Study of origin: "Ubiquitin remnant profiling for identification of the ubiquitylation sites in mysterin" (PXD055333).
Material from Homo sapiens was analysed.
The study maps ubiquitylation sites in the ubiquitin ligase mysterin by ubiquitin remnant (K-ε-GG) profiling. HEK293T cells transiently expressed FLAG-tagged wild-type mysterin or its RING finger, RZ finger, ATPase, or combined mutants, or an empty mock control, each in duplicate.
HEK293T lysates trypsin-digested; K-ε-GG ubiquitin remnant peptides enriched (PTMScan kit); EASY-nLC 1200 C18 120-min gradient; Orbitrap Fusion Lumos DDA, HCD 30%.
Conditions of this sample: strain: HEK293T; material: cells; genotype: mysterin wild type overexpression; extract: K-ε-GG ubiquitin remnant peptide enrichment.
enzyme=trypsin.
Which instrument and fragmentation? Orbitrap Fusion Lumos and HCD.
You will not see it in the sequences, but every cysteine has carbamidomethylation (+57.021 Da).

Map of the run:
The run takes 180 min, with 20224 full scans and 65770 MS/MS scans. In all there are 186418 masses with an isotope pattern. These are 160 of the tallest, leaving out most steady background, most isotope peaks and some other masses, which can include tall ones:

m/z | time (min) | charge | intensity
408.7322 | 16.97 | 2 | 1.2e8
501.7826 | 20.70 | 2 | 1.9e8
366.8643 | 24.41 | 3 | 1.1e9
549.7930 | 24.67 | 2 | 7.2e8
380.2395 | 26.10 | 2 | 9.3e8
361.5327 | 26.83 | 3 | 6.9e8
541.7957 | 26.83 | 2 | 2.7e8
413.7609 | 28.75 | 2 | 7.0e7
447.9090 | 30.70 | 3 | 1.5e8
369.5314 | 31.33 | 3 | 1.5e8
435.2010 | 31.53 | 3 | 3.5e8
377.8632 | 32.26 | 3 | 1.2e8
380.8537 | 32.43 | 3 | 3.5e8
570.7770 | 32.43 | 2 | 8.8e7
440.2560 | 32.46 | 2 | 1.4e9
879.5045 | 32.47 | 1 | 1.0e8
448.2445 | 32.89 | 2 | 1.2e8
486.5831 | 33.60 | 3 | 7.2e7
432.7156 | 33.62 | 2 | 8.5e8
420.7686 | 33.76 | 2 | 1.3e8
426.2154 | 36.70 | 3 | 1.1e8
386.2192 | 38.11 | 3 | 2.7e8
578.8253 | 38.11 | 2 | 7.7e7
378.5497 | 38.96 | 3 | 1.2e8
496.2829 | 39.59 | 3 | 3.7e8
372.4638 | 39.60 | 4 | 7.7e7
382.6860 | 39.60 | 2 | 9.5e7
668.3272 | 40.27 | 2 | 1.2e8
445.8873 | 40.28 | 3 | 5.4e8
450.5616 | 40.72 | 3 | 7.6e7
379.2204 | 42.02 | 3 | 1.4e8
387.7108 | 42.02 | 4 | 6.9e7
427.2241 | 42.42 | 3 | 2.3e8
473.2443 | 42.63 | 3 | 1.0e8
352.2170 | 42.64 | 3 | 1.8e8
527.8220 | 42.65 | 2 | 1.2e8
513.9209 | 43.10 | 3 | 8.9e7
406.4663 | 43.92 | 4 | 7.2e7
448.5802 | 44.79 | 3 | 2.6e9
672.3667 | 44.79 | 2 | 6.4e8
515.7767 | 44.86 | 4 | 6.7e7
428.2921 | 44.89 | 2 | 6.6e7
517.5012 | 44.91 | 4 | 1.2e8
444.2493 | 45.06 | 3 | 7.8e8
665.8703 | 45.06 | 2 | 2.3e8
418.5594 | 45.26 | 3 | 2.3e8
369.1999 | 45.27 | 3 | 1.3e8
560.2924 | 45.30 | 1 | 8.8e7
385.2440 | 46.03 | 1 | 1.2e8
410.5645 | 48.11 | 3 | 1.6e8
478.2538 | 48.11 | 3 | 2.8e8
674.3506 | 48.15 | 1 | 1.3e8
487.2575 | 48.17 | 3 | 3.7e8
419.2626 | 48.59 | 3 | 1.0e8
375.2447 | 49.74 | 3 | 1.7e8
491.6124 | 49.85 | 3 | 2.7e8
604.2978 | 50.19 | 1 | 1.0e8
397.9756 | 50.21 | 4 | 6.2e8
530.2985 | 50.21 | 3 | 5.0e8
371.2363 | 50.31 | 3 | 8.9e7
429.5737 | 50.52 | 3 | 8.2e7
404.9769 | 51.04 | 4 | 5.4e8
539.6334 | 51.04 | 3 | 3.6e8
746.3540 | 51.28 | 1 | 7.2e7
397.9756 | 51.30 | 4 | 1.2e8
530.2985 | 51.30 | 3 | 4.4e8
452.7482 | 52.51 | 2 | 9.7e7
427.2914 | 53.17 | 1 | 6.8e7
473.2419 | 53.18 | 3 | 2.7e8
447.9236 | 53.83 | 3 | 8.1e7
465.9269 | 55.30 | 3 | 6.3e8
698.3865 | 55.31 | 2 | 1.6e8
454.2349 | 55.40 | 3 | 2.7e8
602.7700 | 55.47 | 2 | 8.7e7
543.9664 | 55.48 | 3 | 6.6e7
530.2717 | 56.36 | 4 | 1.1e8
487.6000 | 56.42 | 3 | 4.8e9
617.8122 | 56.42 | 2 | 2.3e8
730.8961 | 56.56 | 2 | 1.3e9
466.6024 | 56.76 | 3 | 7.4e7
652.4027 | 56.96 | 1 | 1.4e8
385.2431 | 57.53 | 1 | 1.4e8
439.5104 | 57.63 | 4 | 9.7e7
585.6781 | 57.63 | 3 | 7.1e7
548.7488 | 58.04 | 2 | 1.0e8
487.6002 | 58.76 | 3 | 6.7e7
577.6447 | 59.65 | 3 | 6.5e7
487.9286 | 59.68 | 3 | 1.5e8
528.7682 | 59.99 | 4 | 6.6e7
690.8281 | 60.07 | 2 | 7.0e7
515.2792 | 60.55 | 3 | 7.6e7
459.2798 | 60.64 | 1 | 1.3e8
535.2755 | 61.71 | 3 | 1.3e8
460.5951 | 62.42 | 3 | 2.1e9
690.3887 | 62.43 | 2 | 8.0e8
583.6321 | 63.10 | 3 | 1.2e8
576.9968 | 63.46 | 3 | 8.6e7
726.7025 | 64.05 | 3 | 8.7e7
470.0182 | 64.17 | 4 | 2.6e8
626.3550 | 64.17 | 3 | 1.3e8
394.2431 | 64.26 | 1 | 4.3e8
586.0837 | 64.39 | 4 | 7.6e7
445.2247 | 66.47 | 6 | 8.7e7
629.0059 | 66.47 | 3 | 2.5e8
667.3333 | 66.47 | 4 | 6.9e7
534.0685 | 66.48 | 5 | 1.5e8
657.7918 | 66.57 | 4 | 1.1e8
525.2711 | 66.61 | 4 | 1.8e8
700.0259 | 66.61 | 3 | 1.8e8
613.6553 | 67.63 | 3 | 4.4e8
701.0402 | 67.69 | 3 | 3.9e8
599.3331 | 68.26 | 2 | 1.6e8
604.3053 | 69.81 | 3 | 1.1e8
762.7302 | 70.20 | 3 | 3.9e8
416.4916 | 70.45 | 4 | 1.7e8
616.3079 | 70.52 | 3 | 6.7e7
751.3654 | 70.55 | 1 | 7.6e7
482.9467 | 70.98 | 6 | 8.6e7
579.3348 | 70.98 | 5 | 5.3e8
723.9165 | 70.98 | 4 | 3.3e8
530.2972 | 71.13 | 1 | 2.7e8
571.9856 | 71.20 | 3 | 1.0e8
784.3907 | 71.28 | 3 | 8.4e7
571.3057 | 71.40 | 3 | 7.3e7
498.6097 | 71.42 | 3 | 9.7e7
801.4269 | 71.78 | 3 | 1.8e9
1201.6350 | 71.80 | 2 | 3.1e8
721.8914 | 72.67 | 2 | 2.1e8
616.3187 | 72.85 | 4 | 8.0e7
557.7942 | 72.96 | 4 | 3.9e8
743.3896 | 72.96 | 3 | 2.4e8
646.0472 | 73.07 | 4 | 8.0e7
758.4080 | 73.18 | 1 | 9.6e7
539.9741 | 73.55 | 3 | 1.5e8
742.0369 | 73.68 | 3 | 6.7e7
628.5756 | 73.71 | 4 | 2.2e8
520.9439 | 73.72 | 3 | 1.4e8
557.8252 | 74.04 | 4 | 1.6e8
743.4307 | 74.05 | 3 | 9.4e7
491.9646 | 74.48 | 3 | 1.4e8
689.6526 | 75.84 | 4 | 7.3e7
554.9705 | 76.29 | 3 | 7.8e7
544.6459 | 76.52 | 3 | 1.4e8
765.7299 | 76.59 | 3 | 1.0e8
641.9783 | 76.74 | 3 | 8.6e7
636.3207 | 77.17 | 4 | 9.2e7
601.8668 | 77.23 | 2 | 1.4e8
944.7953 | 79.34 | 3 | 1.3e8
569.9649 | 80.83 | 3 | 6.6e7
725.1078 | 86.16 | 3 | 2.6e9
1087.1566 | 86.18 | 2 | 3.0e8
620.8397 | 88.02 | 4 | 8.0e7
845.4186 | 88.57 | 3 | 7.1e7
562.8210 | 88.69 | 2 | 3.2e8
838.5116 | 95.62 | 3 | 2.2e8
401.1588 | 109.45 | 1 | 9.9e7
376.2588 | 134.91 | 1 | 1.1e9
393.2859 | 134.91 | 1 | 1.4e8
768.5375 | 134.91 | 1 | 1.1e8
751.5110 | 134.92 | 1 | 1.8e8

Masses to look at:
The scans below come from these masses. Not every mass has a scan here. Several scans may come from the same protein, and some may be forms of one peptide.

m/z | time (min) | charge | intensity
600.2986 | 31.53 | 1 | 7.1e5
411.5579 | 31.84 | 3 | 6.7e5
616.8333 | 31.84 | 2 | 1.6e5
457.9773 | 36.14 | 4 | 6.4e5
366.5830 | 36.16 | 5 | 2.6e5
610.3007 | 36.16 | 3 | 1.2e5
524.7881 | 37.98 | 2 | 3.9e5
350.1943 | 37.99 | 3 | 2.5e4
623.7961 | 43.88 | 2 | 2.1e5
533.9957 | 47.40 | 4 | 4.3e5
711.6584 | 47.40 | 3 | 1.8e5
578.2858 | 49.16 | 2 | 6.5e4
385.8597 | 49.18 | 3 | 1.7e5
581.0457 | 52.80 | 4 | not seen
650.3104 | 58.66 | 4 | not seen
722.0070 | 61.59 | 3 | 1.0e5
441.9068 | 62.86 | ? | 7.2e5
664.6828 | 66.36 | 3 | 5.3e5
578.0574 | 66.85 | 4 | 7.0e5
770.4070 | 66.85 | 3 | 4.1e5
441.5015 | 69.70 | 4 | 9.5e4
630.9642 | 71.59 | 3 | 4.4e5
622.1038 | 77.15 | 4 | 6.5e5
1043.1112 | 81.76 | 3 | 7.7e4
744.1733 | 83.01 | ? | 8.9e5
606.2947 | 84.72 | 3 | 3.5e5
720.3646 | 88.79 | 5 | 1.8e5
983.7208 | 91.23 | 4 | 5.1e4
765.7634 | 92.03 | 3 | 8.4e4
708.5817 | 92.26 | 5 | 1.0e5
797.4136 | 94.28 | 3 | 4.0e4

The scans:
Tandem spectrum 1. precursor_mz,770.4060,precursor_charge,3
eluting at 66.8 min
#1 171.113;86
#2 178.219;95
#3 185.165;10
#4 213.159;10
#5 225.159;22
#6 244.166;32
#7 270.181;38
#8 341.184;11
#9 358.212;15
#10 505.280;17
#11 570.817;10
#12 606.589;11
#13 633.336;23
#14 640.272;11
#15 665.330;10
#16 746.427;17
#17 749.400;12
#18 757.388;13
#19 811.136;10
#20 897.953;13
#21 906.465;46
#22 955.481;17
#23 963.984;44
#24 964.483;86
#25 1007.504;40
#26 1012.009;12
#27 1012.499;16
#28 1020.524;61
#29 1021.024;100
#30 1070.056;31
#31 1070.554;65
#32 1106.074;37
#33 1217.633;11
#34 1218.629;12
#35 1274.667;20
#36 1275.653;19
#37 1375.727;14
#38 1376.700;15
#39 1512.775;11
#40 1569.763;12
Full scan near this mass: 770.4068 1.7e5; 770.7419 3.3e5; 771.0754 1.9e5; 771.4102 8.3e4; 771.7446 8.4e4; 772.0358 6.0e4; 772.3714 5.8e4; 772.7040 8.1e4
Fragment annotation: y2 = 244.166; y3 = 358.212; y4 = 505.280; y5 = 633.336; y6 = 746.427; y7 = 906.465; y8 = 1007.504; y10 = 1217.633; y11 = 1274.667; y12 = 1375.727; y13 = 1512.775; y16^2 = 963.984; y17^2 = 1020.524; y18^2 = 1070.056; b2 = 171.113; b3 = 270.181; y3-NH3 = 341.184; y15-NH3^2 = 897.953; y16-NH3^2 = 955.481; y17-NH3^2 = 1012.009; int. VL-CO = 185.165; int. VL = 213.159; y16^2 isotope = 964.483; y17^2 isotope = 1021.024; y18^2 isotope = 1070.554; y10 isotope = 1218.629
First choice: VAVLDGK[GG]HTGPITCLQFNPK (very high, 99%)

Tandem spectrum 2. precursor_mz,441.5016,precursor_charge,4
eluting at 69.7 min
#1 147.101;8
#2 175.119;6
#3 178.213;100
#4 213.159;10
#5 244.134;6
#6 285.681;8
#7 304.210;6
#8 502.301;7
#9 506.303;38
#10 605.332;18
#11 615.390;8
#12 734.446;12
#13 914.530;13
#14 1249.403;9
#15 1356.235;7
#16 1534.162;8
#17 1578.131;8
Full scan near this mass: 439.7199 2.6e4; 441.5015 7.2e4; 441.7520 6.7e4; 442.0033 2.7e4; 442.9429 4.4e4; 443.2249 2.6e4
Fragment annotation: y1 = 175.119; y4 = 502.301; y5 = 615.390; y8^2 = 506.303; b5 = 605.332
First choice: KFESLFPGK[GG]LEVVR (high, 90%)

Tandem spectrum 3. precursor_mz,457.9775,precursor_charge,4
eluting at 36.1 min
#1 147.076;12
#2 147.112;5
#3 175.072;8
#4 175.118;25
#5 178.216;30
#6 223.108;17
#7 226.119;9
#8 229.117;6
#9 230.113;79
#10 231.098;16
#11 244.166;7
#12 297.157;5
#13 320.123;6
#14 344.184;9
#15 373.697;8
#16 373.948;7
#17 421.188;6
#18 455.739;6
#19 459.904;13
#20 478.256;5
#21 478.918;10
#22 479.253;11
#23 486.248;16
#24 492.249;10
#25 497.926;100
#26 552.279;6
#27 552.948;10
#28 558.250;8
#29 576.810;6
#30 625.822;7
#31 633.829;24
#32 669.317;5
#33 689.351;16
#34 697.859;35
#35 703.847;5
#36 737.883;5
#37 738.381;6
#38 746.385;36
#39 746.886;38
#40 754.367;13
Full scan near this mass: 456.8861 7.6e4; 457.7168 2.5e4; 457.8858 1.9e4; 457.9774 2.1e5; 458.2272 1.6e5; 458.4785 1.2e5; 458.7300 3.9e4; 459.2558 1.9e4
Fragment annotation: y1 = 175.118; y3 = 421.188; y4 = 558.250; y6 = 754.367; y7^2 = 455.739; y8^2 = 576.810; y9^2 = 633.829; y10^2 = 697.859; y11^2 = 746.385; y11^3 = 497.926; y11^4 = 373.697; y12^3 = 552.279; b2 = 175.072; y10-NH3^2 = 689.351; b3-H2O = 320.123; a2 = 147.076; int. PQ = 226.119; y11^4 isotope = 373.948; y11^2 isotope = 746.886
First choice: SSYPQNK[GG]RPVHMDR (very high, 99%)

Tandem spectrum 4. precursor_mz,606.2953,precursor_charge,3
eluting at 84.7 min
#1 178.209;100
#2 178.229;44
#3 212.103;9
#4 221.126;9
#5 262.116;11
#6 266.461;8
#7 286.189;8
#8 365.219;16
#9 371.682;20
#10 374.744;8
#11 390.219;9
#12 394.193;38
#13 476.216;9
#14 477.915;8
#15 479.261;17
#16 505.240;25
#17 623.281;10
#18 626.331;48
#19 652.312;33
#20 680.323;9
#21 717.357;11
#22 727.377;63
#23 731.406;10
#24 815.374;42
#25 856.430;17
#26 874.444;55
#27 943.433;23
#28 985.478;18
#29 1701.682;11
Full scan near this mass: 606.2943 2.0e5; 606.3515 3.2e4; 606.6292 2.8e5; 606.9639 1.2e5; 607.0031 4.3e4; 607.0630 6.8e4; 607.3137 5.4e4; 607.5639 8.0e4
Fragment annotation: y3 = 365.219; y4 = 479.261; y5 = 626.331; y6 = 727.377; y7 = 874.444; b2 = 390.219; b3 = 505.240; b4 = 652.312; b5 = 815.374; b6 = 943.433; y7-H2O = 856.430; y8-NH3 = 985.478
First choice: FK[GG]DFYQFTFNFAK (very high, 99%)

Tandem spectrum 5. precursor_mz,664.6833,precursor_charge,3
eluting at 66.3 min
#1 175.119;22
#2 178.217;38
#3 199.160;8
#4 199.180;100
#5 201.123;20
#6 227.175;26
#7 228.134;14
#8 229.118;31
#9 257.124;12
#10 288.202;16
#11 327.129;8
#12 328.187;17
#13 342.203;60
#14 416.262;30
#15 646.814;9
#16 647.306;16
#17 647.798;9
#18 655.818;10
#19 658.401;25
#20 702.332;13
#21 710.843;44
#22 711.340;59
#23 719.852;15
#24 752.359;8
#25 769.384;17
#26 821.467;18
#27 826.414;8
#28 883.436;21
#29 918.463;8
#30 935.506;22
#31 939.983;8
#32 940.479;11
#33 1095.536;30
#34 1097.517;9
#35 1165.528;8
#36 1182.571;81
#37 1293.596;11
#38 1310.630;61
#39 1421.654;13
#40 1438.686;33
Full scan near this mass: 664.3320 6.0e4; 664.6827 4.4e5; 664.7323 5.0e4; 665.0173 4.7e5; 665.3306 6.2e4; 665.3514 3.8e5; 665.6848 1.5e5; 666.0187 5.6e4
Fragment annotation: y1 = 175.119; y2 = 288.202; y3 = 416.262; y4 = 658.401; y5 = 821.467; y6 = 935.506; y7 = 1095.536; y8 = 1182.571; y9 = 1310.630; y9^2 = 655.818; y10 = 1438.686; y10^2 = 719.852; y11^2 = 769.384; y13^2 = 883.436; y14^2 = 939.983; b2 = 227.175; b3 = 342.203; y9-NH3 = 1293.596; y9-H2O^2 = 646.814; y9-NH3^2 = 647.306; y10-NH3 = 1421.654; y10-H2O^2 = 710.843; y10-NH3^2 = 711.340; a2 = 199.180; int. LD-CO = 201.123; int. VQ = 228.134; int. LD = 229.118; int. QQ = 257.124; int. DLV = 328.187; y14^2 isotope = 940.479
First choice: LLDLVQQSCNYK[GG]QLR (very high, 99%)

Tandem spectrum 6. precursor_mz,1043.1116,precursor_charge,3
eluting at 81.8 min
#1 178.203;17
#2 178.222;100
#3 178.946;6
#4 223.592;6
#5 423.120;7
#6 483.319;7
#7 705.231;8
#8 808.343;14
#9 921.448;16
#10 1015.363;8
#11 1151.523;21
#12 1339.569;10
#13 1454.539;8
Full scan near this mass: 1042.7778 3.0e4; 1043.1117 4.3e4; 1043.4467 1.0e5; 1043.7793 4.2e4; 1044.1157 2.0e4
Fragment annotation: y8 = 921.448; y10 = 1151.523; y12 = 1339.569; b7 = 808.343
First choice: AATQCEFSK[GG]QEFMDGMTELGCDSIEK as its M+1 isotope (low, 60%)

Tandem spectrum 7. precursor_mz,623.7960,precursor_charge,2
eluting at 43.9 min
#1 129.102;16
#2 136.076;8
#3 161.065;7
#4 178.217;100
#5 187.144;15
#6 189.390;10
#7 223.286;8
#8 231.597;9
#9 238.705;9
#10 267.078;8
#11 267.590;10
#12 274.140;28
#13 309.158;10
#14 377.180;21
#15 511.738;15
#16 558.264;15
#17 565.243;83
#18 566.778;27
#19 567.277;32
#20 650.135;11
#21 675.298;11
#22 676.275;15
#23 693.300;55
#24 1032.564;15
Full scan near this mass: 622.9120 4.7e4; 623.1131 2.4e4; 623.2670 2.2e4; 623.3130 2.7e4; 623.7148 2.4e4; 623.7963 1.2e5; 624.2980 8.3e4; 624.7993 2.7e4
Fragment annotation: y3 = 377.180; y5 = 565.243; y6 = 693.300; y8^2 = 511.738; y6-H2O = 675.298; y6-NH3 = 676.275
First choice: [Gln->pyro-Glu]-QISK[GG]QGMSDR (high, 90%)

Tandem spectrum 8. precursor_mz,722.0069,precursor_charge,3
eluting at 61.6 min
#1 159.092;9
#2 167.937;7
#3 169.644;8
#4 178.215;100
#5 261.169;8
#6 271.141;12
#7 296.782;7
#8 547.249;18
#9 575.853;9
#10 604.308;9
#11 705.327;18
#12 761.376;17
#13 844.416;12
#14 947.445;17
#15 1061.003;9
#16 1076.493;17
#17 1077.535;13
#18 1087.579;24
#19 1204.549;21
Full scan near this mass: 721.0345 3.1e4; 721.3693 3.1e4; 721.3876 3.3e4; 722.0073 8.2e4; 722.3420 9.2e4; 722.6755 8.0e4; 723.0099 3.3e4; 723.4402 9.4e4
Fragment annotation: y5 = 547.249; y7 = 761.376; y9 = 947.445; y10 = 1076.493; y11 = 1204.549; Imm-W = 159.092
First choice: WNGFGGK[GG]VQEGETIEDGAR (high, 90%)

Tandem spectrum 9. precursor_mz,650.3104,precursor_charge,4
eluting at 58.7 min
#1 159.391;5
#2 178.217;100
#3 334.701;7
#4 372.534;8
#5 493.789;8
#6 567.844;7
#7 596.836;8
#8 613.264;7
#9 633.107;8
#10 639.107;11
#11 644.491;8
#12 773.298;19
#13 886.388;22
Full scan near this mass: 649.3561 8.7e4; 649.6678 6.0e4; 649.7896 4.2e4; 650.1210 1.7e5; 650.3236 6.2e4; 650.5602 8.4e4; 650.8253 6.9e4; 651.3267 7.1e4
Fragment annotation: y5 = 613.264; y6 = 773.298; y7 = 886.388
First choice: EFEK[GG]ALCRPGPDVVICDEGHR (low, 60%)

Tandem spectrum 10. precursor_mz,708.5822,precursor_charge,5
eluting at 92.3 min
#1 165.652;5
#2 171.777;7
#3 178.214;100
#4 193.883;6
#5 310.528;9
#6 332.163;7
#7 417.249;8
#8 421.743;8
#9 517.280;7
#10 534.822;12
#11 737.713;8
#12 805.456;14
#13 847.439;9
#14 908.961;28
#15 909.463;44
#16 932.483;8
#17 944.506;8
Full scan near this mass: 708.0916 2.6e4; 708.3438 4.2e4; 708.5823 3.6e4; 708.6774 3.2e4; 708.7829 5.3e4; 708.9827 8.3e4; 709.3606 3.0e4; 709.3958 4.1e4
Fragment annotation: y9 = 944.506; y16^2 = 908.961; b7^2 = 421.743; b9^2 = 534.822; b14^2 = 805.456; y16^2 isotope = 909.463
First choice: K[GG]GKAEITLLVQGQELPEFWEALGGEPSEIKK (low, 50%); alternatively KGK[GG]AEITLLVQGQELPEFWEALGGEPSEIKK (very low, 10%)
Same sequence; the site is what is uncertain.

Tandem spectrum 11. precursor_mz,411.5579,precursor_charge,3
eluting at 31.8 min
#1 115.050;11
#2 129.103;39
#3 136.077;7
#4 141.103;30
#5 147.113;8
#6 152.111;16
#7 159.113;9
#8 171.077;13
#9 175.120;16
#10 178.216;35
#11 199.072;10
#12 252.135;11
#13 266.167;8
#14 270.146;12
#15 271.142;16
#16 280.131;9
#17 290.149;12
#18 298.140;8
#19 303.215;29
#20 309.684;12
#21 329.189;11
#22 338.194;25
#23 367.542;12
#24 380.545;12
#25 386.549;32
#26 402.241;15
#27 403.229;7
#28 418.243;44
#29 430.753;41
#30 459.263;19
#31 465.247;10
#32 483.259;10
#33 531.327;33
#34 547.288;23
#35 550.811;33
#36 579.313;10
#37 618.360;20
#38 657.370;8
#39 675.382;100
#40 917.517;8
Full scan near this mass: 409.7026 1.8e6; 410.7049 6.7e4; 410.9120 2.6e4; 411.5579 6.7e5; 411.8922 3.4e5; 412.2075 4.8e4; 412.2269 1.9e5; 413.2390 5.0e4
Fragment annotation: y1 = 147.113; y2 = 303.215; y2^2 = 152.111; y3 = 418.243; y4 = 531.327; y4^2 = 266.167; y5 = 618.360; y5^2 = 309.684; y6 = 675.382; y6^2 = 338.194; y7 = 917.517; y7^2 = 459.263; y1-H2O = 129.103; y6-H2O = 657.370; y6-H2O^2 = 329.189; b2-H2O = 199.072; b3-H2O = 298.140
First choice: ESVK[GG]GSLDRK (very high, 99%)

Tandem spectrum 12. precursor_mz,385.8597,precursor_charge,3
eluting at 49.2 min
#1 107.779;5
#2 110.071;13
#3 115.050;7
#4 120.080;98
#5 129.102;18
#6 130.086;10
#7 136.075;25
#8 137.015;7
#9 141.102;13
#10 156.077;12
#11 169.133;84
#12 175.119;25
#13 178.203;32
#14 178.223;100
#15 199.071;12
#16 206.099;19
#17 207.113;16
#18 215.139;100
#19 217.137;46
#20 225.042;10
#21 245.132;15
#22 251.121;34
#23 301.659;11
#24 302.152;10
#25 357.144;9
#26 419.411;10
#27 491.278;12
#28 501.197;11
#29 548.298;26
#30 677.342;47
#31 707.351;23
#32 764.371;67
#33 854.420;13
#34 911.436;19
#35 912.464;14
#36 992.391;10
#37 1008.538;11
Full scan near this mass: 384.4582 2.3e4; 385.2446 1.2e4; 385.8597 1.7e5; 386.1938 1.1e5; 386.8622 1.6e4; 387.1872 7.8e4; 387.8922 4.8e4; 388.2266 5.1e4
Fragment annotation: y1 = 175.119; y3 = 548.298; y4 = 677.342; y5 = 764.371; y6 = 911.436; b2 = 245.132; a2 = 217.137; Imm-F = 120.080
First choice: IMFSEMK[GG]R (very high, 99%)

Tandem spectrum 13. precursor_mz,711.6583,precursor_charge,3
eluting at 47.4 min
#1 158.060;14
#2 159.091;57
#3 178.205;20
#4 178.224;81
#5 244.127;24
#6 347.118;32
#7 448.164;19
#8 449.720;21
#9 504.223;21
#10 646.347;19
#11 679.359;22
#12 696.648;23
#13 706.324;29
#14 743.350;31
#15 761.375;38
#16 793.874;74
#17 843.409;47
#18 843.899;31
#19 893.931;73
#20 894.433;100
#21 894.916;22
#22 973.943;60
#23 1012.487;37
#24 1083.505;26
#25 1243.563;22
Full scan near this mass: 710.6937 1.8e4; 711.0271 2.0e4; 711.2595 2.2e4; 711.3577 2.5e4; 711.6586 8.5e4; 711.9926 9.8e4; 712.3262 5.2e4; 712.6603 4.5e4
Fragment annotation: y6 = 646.347; y7 = 761.375; y8^2 = 449.720; y10 = 1012.487; y11 = 1083.505; y12 = 1243.563; y13^2 = 743.350; y14^2 = 793.874; y15^2 = 843.409; y16^2 = 893.931; y17^2 = 973.943; b2 = 347.118; b3 = 448.164; int. TK[GG]C = 504.223; Imm-W = 159.091; y16^2 isotope = 894.433
First choice: WCTVTK[GG]CAGGHDDATLAR (very high, 99%)

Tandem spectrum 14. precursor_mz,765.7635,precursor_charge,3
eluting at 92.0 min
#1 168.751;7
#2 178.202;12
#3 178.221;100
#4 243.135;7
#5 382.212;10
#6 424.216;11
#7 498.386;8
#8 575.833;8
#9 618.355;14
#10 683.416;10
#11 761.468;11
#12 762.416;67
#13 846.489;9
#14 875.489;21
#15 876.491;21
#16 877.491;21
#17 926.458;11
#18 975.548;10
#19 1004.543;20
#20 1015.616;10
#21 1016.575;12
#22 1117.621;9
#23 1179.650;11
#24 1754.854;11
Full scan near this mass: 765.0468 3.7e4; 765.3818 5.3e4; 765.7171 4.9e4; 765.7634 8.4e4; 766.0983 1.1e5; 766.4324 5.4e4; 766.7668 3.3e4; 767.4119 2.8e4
Fragment annotation: y3 = 424.216; y6 = 762.416; y7 = 875.489; y8 = 1004.543; y9 = 1117.621; b4 = 618.355; y7 isotope = 876.491; y7 2nd isotope = 877.491
First choice: LYK[GG]VGLGLGYLELPQINYK (high, 90%)

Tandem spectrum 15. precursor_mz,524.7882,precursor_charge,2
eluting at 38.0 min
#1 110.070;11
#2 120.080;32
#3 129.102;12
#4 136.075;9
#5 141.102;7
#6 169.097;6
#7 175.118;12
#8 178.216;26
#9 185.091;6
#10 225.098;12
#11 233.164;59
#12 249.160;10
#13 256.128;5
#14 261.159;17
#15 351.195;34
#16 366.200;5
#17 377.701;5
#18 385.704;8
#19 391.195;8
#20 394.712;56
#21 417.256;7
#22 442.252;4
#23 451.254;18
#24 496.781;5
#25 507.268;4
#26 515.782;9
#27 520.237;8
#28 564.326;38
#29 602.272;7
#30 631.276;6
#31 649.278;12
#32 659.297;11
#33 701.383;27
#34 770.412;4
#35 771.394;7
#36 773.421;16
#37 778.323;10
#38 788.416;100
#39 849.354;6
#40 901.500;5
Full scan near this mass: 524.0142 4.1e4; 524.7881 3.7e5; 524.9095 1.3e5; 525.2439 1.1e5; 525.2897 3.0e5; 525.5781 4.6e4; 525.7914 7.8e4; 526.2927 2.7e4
Fragment annotation: y1 = 175.118; y2 = 417.256; y3 = 564.326; y4 = 701.383; y4^2 = 351.195; y5 = 788.416; y5^2 = 394.712; y6 = 901.500; y6^2 = 451.254; b2 = 261.159; y5-H2O = 770.412; y5-NH3 = 771.394; y5-H2O^2 = 385.704; y6-H2O^2 = 442.252; a2 = 233.164; prec-H2O^2 = 515.782; int. SH = 225.098; Imm-H = 110.070; Imm-F = 120.080
First choice: FLSHFK[GG]R (very high, 99%)

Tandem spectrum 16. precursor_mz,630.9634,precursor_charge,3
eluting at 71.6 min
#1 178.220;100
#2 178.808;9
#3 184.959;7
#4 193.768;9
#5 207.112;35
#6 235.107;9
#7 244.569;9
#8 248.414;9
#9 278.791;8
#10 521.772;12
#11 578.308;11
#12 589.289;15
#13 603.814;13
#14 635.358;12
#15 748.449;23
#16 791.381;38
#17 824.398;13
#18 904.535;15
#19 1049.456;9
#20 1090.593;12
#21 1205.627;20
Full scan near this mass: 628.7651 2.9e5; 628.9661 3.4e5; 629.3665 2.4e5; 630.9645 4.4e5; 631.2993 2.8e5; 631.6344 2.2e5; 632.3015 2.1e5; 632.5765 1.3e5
Fragment annotation: y4 = 635.358; y5 = 748.449; y7 = 904.535; y9 = 1090.593; y10 = 1205.627; b2 = 235.107; y13-H2O^2 = 791.381; a2 = 207.112
First choice: AYGFSCDGEGVLK[GG]FAR (high, 90%)

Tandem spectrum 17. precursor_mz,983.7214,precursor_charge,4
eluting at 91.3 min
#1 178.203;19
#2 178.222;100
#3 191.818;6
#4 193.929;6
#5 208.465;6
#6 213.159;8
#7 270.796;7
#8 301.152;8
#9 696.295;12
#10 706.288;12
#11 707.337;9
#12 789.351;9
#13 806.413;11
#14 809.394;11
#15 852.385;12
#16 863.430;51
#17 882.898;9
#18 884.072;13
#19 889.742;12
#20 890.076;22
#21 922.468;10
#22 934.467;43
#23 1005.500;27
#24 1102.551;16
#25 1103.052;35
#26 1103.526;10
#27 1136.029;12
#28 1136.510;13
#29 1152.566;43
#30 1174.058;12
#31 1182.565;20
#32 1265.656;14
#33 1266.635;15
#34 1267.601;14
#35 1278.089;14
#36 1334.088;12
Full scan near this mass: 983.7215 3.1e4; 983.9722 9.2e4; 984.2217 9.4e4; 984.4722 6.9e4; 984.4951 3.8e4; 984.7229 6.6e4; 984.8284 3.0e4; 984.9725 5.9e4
Fragment annotation: y6 = 707.337; y7 = 806.413; y8 = 863.430; y9 = 934.467; y10 = 1005.500; y11 = 1152.566; y12 = 1265.656; b19^2 = 1136.029; b23^2 = 1334.088; b23^3 = 889.742; int. VNS = 301.152; int. PVCSFD = 706.288; b23^3 isotope = 890.076
First choice: SPNCQGLMHLQGK[GG]PVCSFDPEGLIFAAGVNSEMVK (low, 60%)

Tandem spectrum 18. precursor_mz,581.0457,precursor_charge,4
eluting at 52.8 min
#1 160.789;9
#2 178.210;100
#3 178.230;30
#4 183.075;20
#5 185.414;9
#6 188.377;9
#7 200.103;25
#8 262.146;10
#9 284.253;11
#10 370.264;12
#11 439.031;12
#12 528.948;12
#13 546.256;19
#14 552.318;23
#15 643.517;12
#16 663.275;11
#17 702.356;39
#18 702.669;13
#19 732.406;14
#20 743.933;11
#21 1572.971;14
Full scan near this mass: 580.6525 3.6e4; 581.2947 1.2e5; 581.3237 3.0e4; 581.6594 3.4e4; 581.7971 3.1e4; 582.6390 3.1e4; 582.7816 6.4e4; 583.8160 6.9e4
Fragment annotation: y6 = 732.406; b10^2 = 702.356
First choice: LK[GG]RMQQFEDLEGEIPQFV (very low, 35%)

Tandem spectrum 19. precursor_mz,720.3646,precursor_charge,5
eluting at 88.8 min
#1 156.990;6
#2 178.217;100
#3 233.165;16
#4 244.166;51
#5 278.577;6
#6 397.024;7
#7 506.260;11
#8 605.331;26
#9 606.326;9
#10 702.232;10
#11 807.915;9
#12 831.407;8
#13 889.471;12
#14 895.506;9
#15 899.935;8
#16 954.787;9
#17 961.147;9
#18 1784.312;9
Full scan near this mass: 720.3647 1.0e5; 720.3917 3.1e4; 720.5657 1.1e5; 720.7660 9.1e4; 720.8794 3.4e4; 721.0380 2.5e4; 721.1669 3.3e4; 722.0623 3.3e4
Fragment annotation: y2 = 244.166; y4 = 506.260; y5 = 605.331; y8 = 889.471; a2 = 233.165
First choice: LFTSDLQDK[GG]NEYKVLEGHTDFINGLVFDPK as its M+1 isotope (very low, 30%); alternatively LFTSDLQDKNEYK[GG]VLEGHTDFINGLVFDPK as its M+1 isotope (very low, 30%)
Same sequence; the site is what is uncertain.

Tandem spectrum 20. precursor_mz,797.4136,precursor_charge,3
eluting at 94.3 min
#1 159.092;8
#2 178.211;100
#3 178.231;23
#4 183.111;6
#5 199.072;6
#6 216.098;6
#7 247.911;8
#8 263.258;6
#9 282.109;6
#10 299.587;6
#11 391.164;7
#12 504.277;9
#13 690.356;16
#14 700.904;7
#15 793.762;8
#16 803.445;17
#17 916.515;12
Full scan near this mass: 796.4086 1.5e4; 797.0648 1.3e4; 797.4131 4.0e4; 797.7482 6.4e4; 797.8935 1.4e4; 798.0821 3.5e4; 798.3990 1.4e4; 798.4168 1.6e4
Fragment annotation: y4 = 504.277; y5 = 690.356; y6 = 803.445; b2 = 216.098; b2-NH3 = 199.072; Imm-W = 159.092
First choice: NTFK[GG]VGAVAGNDWLIWDITR (high, 90%)

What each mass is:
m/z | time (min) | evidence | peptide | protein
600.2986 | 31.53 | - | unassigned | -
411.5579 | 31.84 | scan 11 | ESVK[GG]GSLDRK | DCUN1D1
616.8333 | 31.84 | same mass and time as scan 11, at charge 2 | ESVK[GG]GSLDRK | DCUN1D1
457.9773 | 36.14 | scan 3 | SSYPQNK[GG]RPVHMDR | NUP37
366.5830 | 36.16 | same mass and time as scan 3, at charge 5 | SSYPQNK[GG]RPVHMDR | NUP37
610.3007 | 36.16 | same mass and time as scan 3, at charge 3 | SSYPQNK[GG]RPVHMDR | NUP37
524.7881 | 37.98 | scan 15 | FLSHFK[GG]R | FLII
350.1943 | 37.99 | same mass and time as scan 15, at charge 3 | FLSHFK[GG]R | FLII
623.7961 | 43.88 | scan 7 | [Gln->pyro-Glu]-QISK[GG]QGMSDR | RAD54L2
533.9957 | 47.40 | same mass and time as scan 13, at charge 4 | WCTVTK[GG]CAGGHDDATLAR | LIG3
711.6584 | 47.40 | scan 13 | WCTVTK[GG]CAGGHDDATLAR | LIG3
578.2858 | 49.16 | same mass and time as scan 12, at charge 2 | IMFSEMK[GG]R | LIG3
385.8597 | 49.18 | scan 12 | IMFSEMK[GG]R | LIG3
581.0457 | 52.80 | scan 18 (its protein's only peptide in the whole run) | LK[GG]RMQQFEDLEGEIPQFV (only a guess) | ARHGAP29, if the peptide is right (rests on one peptide)
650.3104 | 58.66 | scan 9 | EFEK[GG]ALCRPGPDVVICDEGHR (uncertain) | RAD54L2, if the peptide is right
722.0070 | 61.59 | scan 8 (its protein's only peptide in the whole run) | WNGFGGK[GG]VQEGETIEDGAR | NUDT1 (rests on one peptide)
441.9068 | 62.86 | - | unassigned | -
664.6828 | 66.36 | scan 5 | LLDLVQQSCNYK[GG]QLR | SNU13
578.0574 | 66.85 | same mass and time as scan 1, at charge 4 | VAVLDGK[GG]HTGPITCLQFNPK | WDR82
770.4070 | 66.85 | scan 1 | VAVLDGK[GG]HTGPITCLQFNPK | WDR82
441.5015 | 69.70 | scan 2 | KFESLFPGK[GG]LEVVR | FLII
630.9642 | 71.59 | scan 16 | AYGFSCDGEGVLK[GG]FAR | C12orf57
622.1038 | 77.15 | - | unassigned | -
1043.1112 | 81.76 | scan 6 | AATQCEFSK[GG]QEFMDGMTELGCDSIEK as its M+1 isotope (uncertain) | DCUN1D1, if the peptide is right
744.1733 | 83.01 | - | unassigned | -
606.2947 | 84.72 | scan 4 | FK[GG]DFYQFTFNFAK | DCUN1D1
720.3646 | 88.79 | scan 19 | LFTSDLQDK[GG]NEYKVLEGHTDFINGLVFDPK as its M+1 isotope (only a guess) | NUP37, if the peptide is right
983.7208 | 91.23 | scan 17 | SPNCQGLMHLQGK[GG]PVCSFDPEGLIFAAGVNSEMVK (uncertain) | WDR82, if the peptide is right
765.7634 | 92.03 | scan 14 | LYK[GG]VGLGLGYLELPQINYK | FLII
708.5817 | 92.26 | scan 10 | K[GG]GKAEITLLVQGQELPEFWEALGGEPSEIKK (only a guess) | FLII, if the peptide is right
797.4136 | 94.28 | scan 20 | NTFK[GG]VGAVAGNDWLIWDITR | NUP37

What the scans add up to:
- Scans 2, 14 and 15: 3 peptides of Protein flightless-1 homolog (FLII, Q13045). These scans cover residues 728-746, 1007-1020 and 1030-1036 of its 1269 residues. Scan 10 may belong here too.
- Scans 3 and 20: 2 peptides of Nucleoporin Nup37 (NUP37, Q8NFH4). These scans cover residues 220-253 of its 326 residues. Scan 19 may belong here too.
- Scans 4 and 11: 2 peptides of DCN1-like protein 1 (DCUN1D1, Q96GG9). These scans cover residues 54-63 and 154-166 of its 259 residues. Scan 6 may belong here too.
- Scans 12 and 13: 2 peptides of DNA ligase 3 (LIG3, P49916). These scans cover residues 628-635 and 723-740 of its 1009 residues.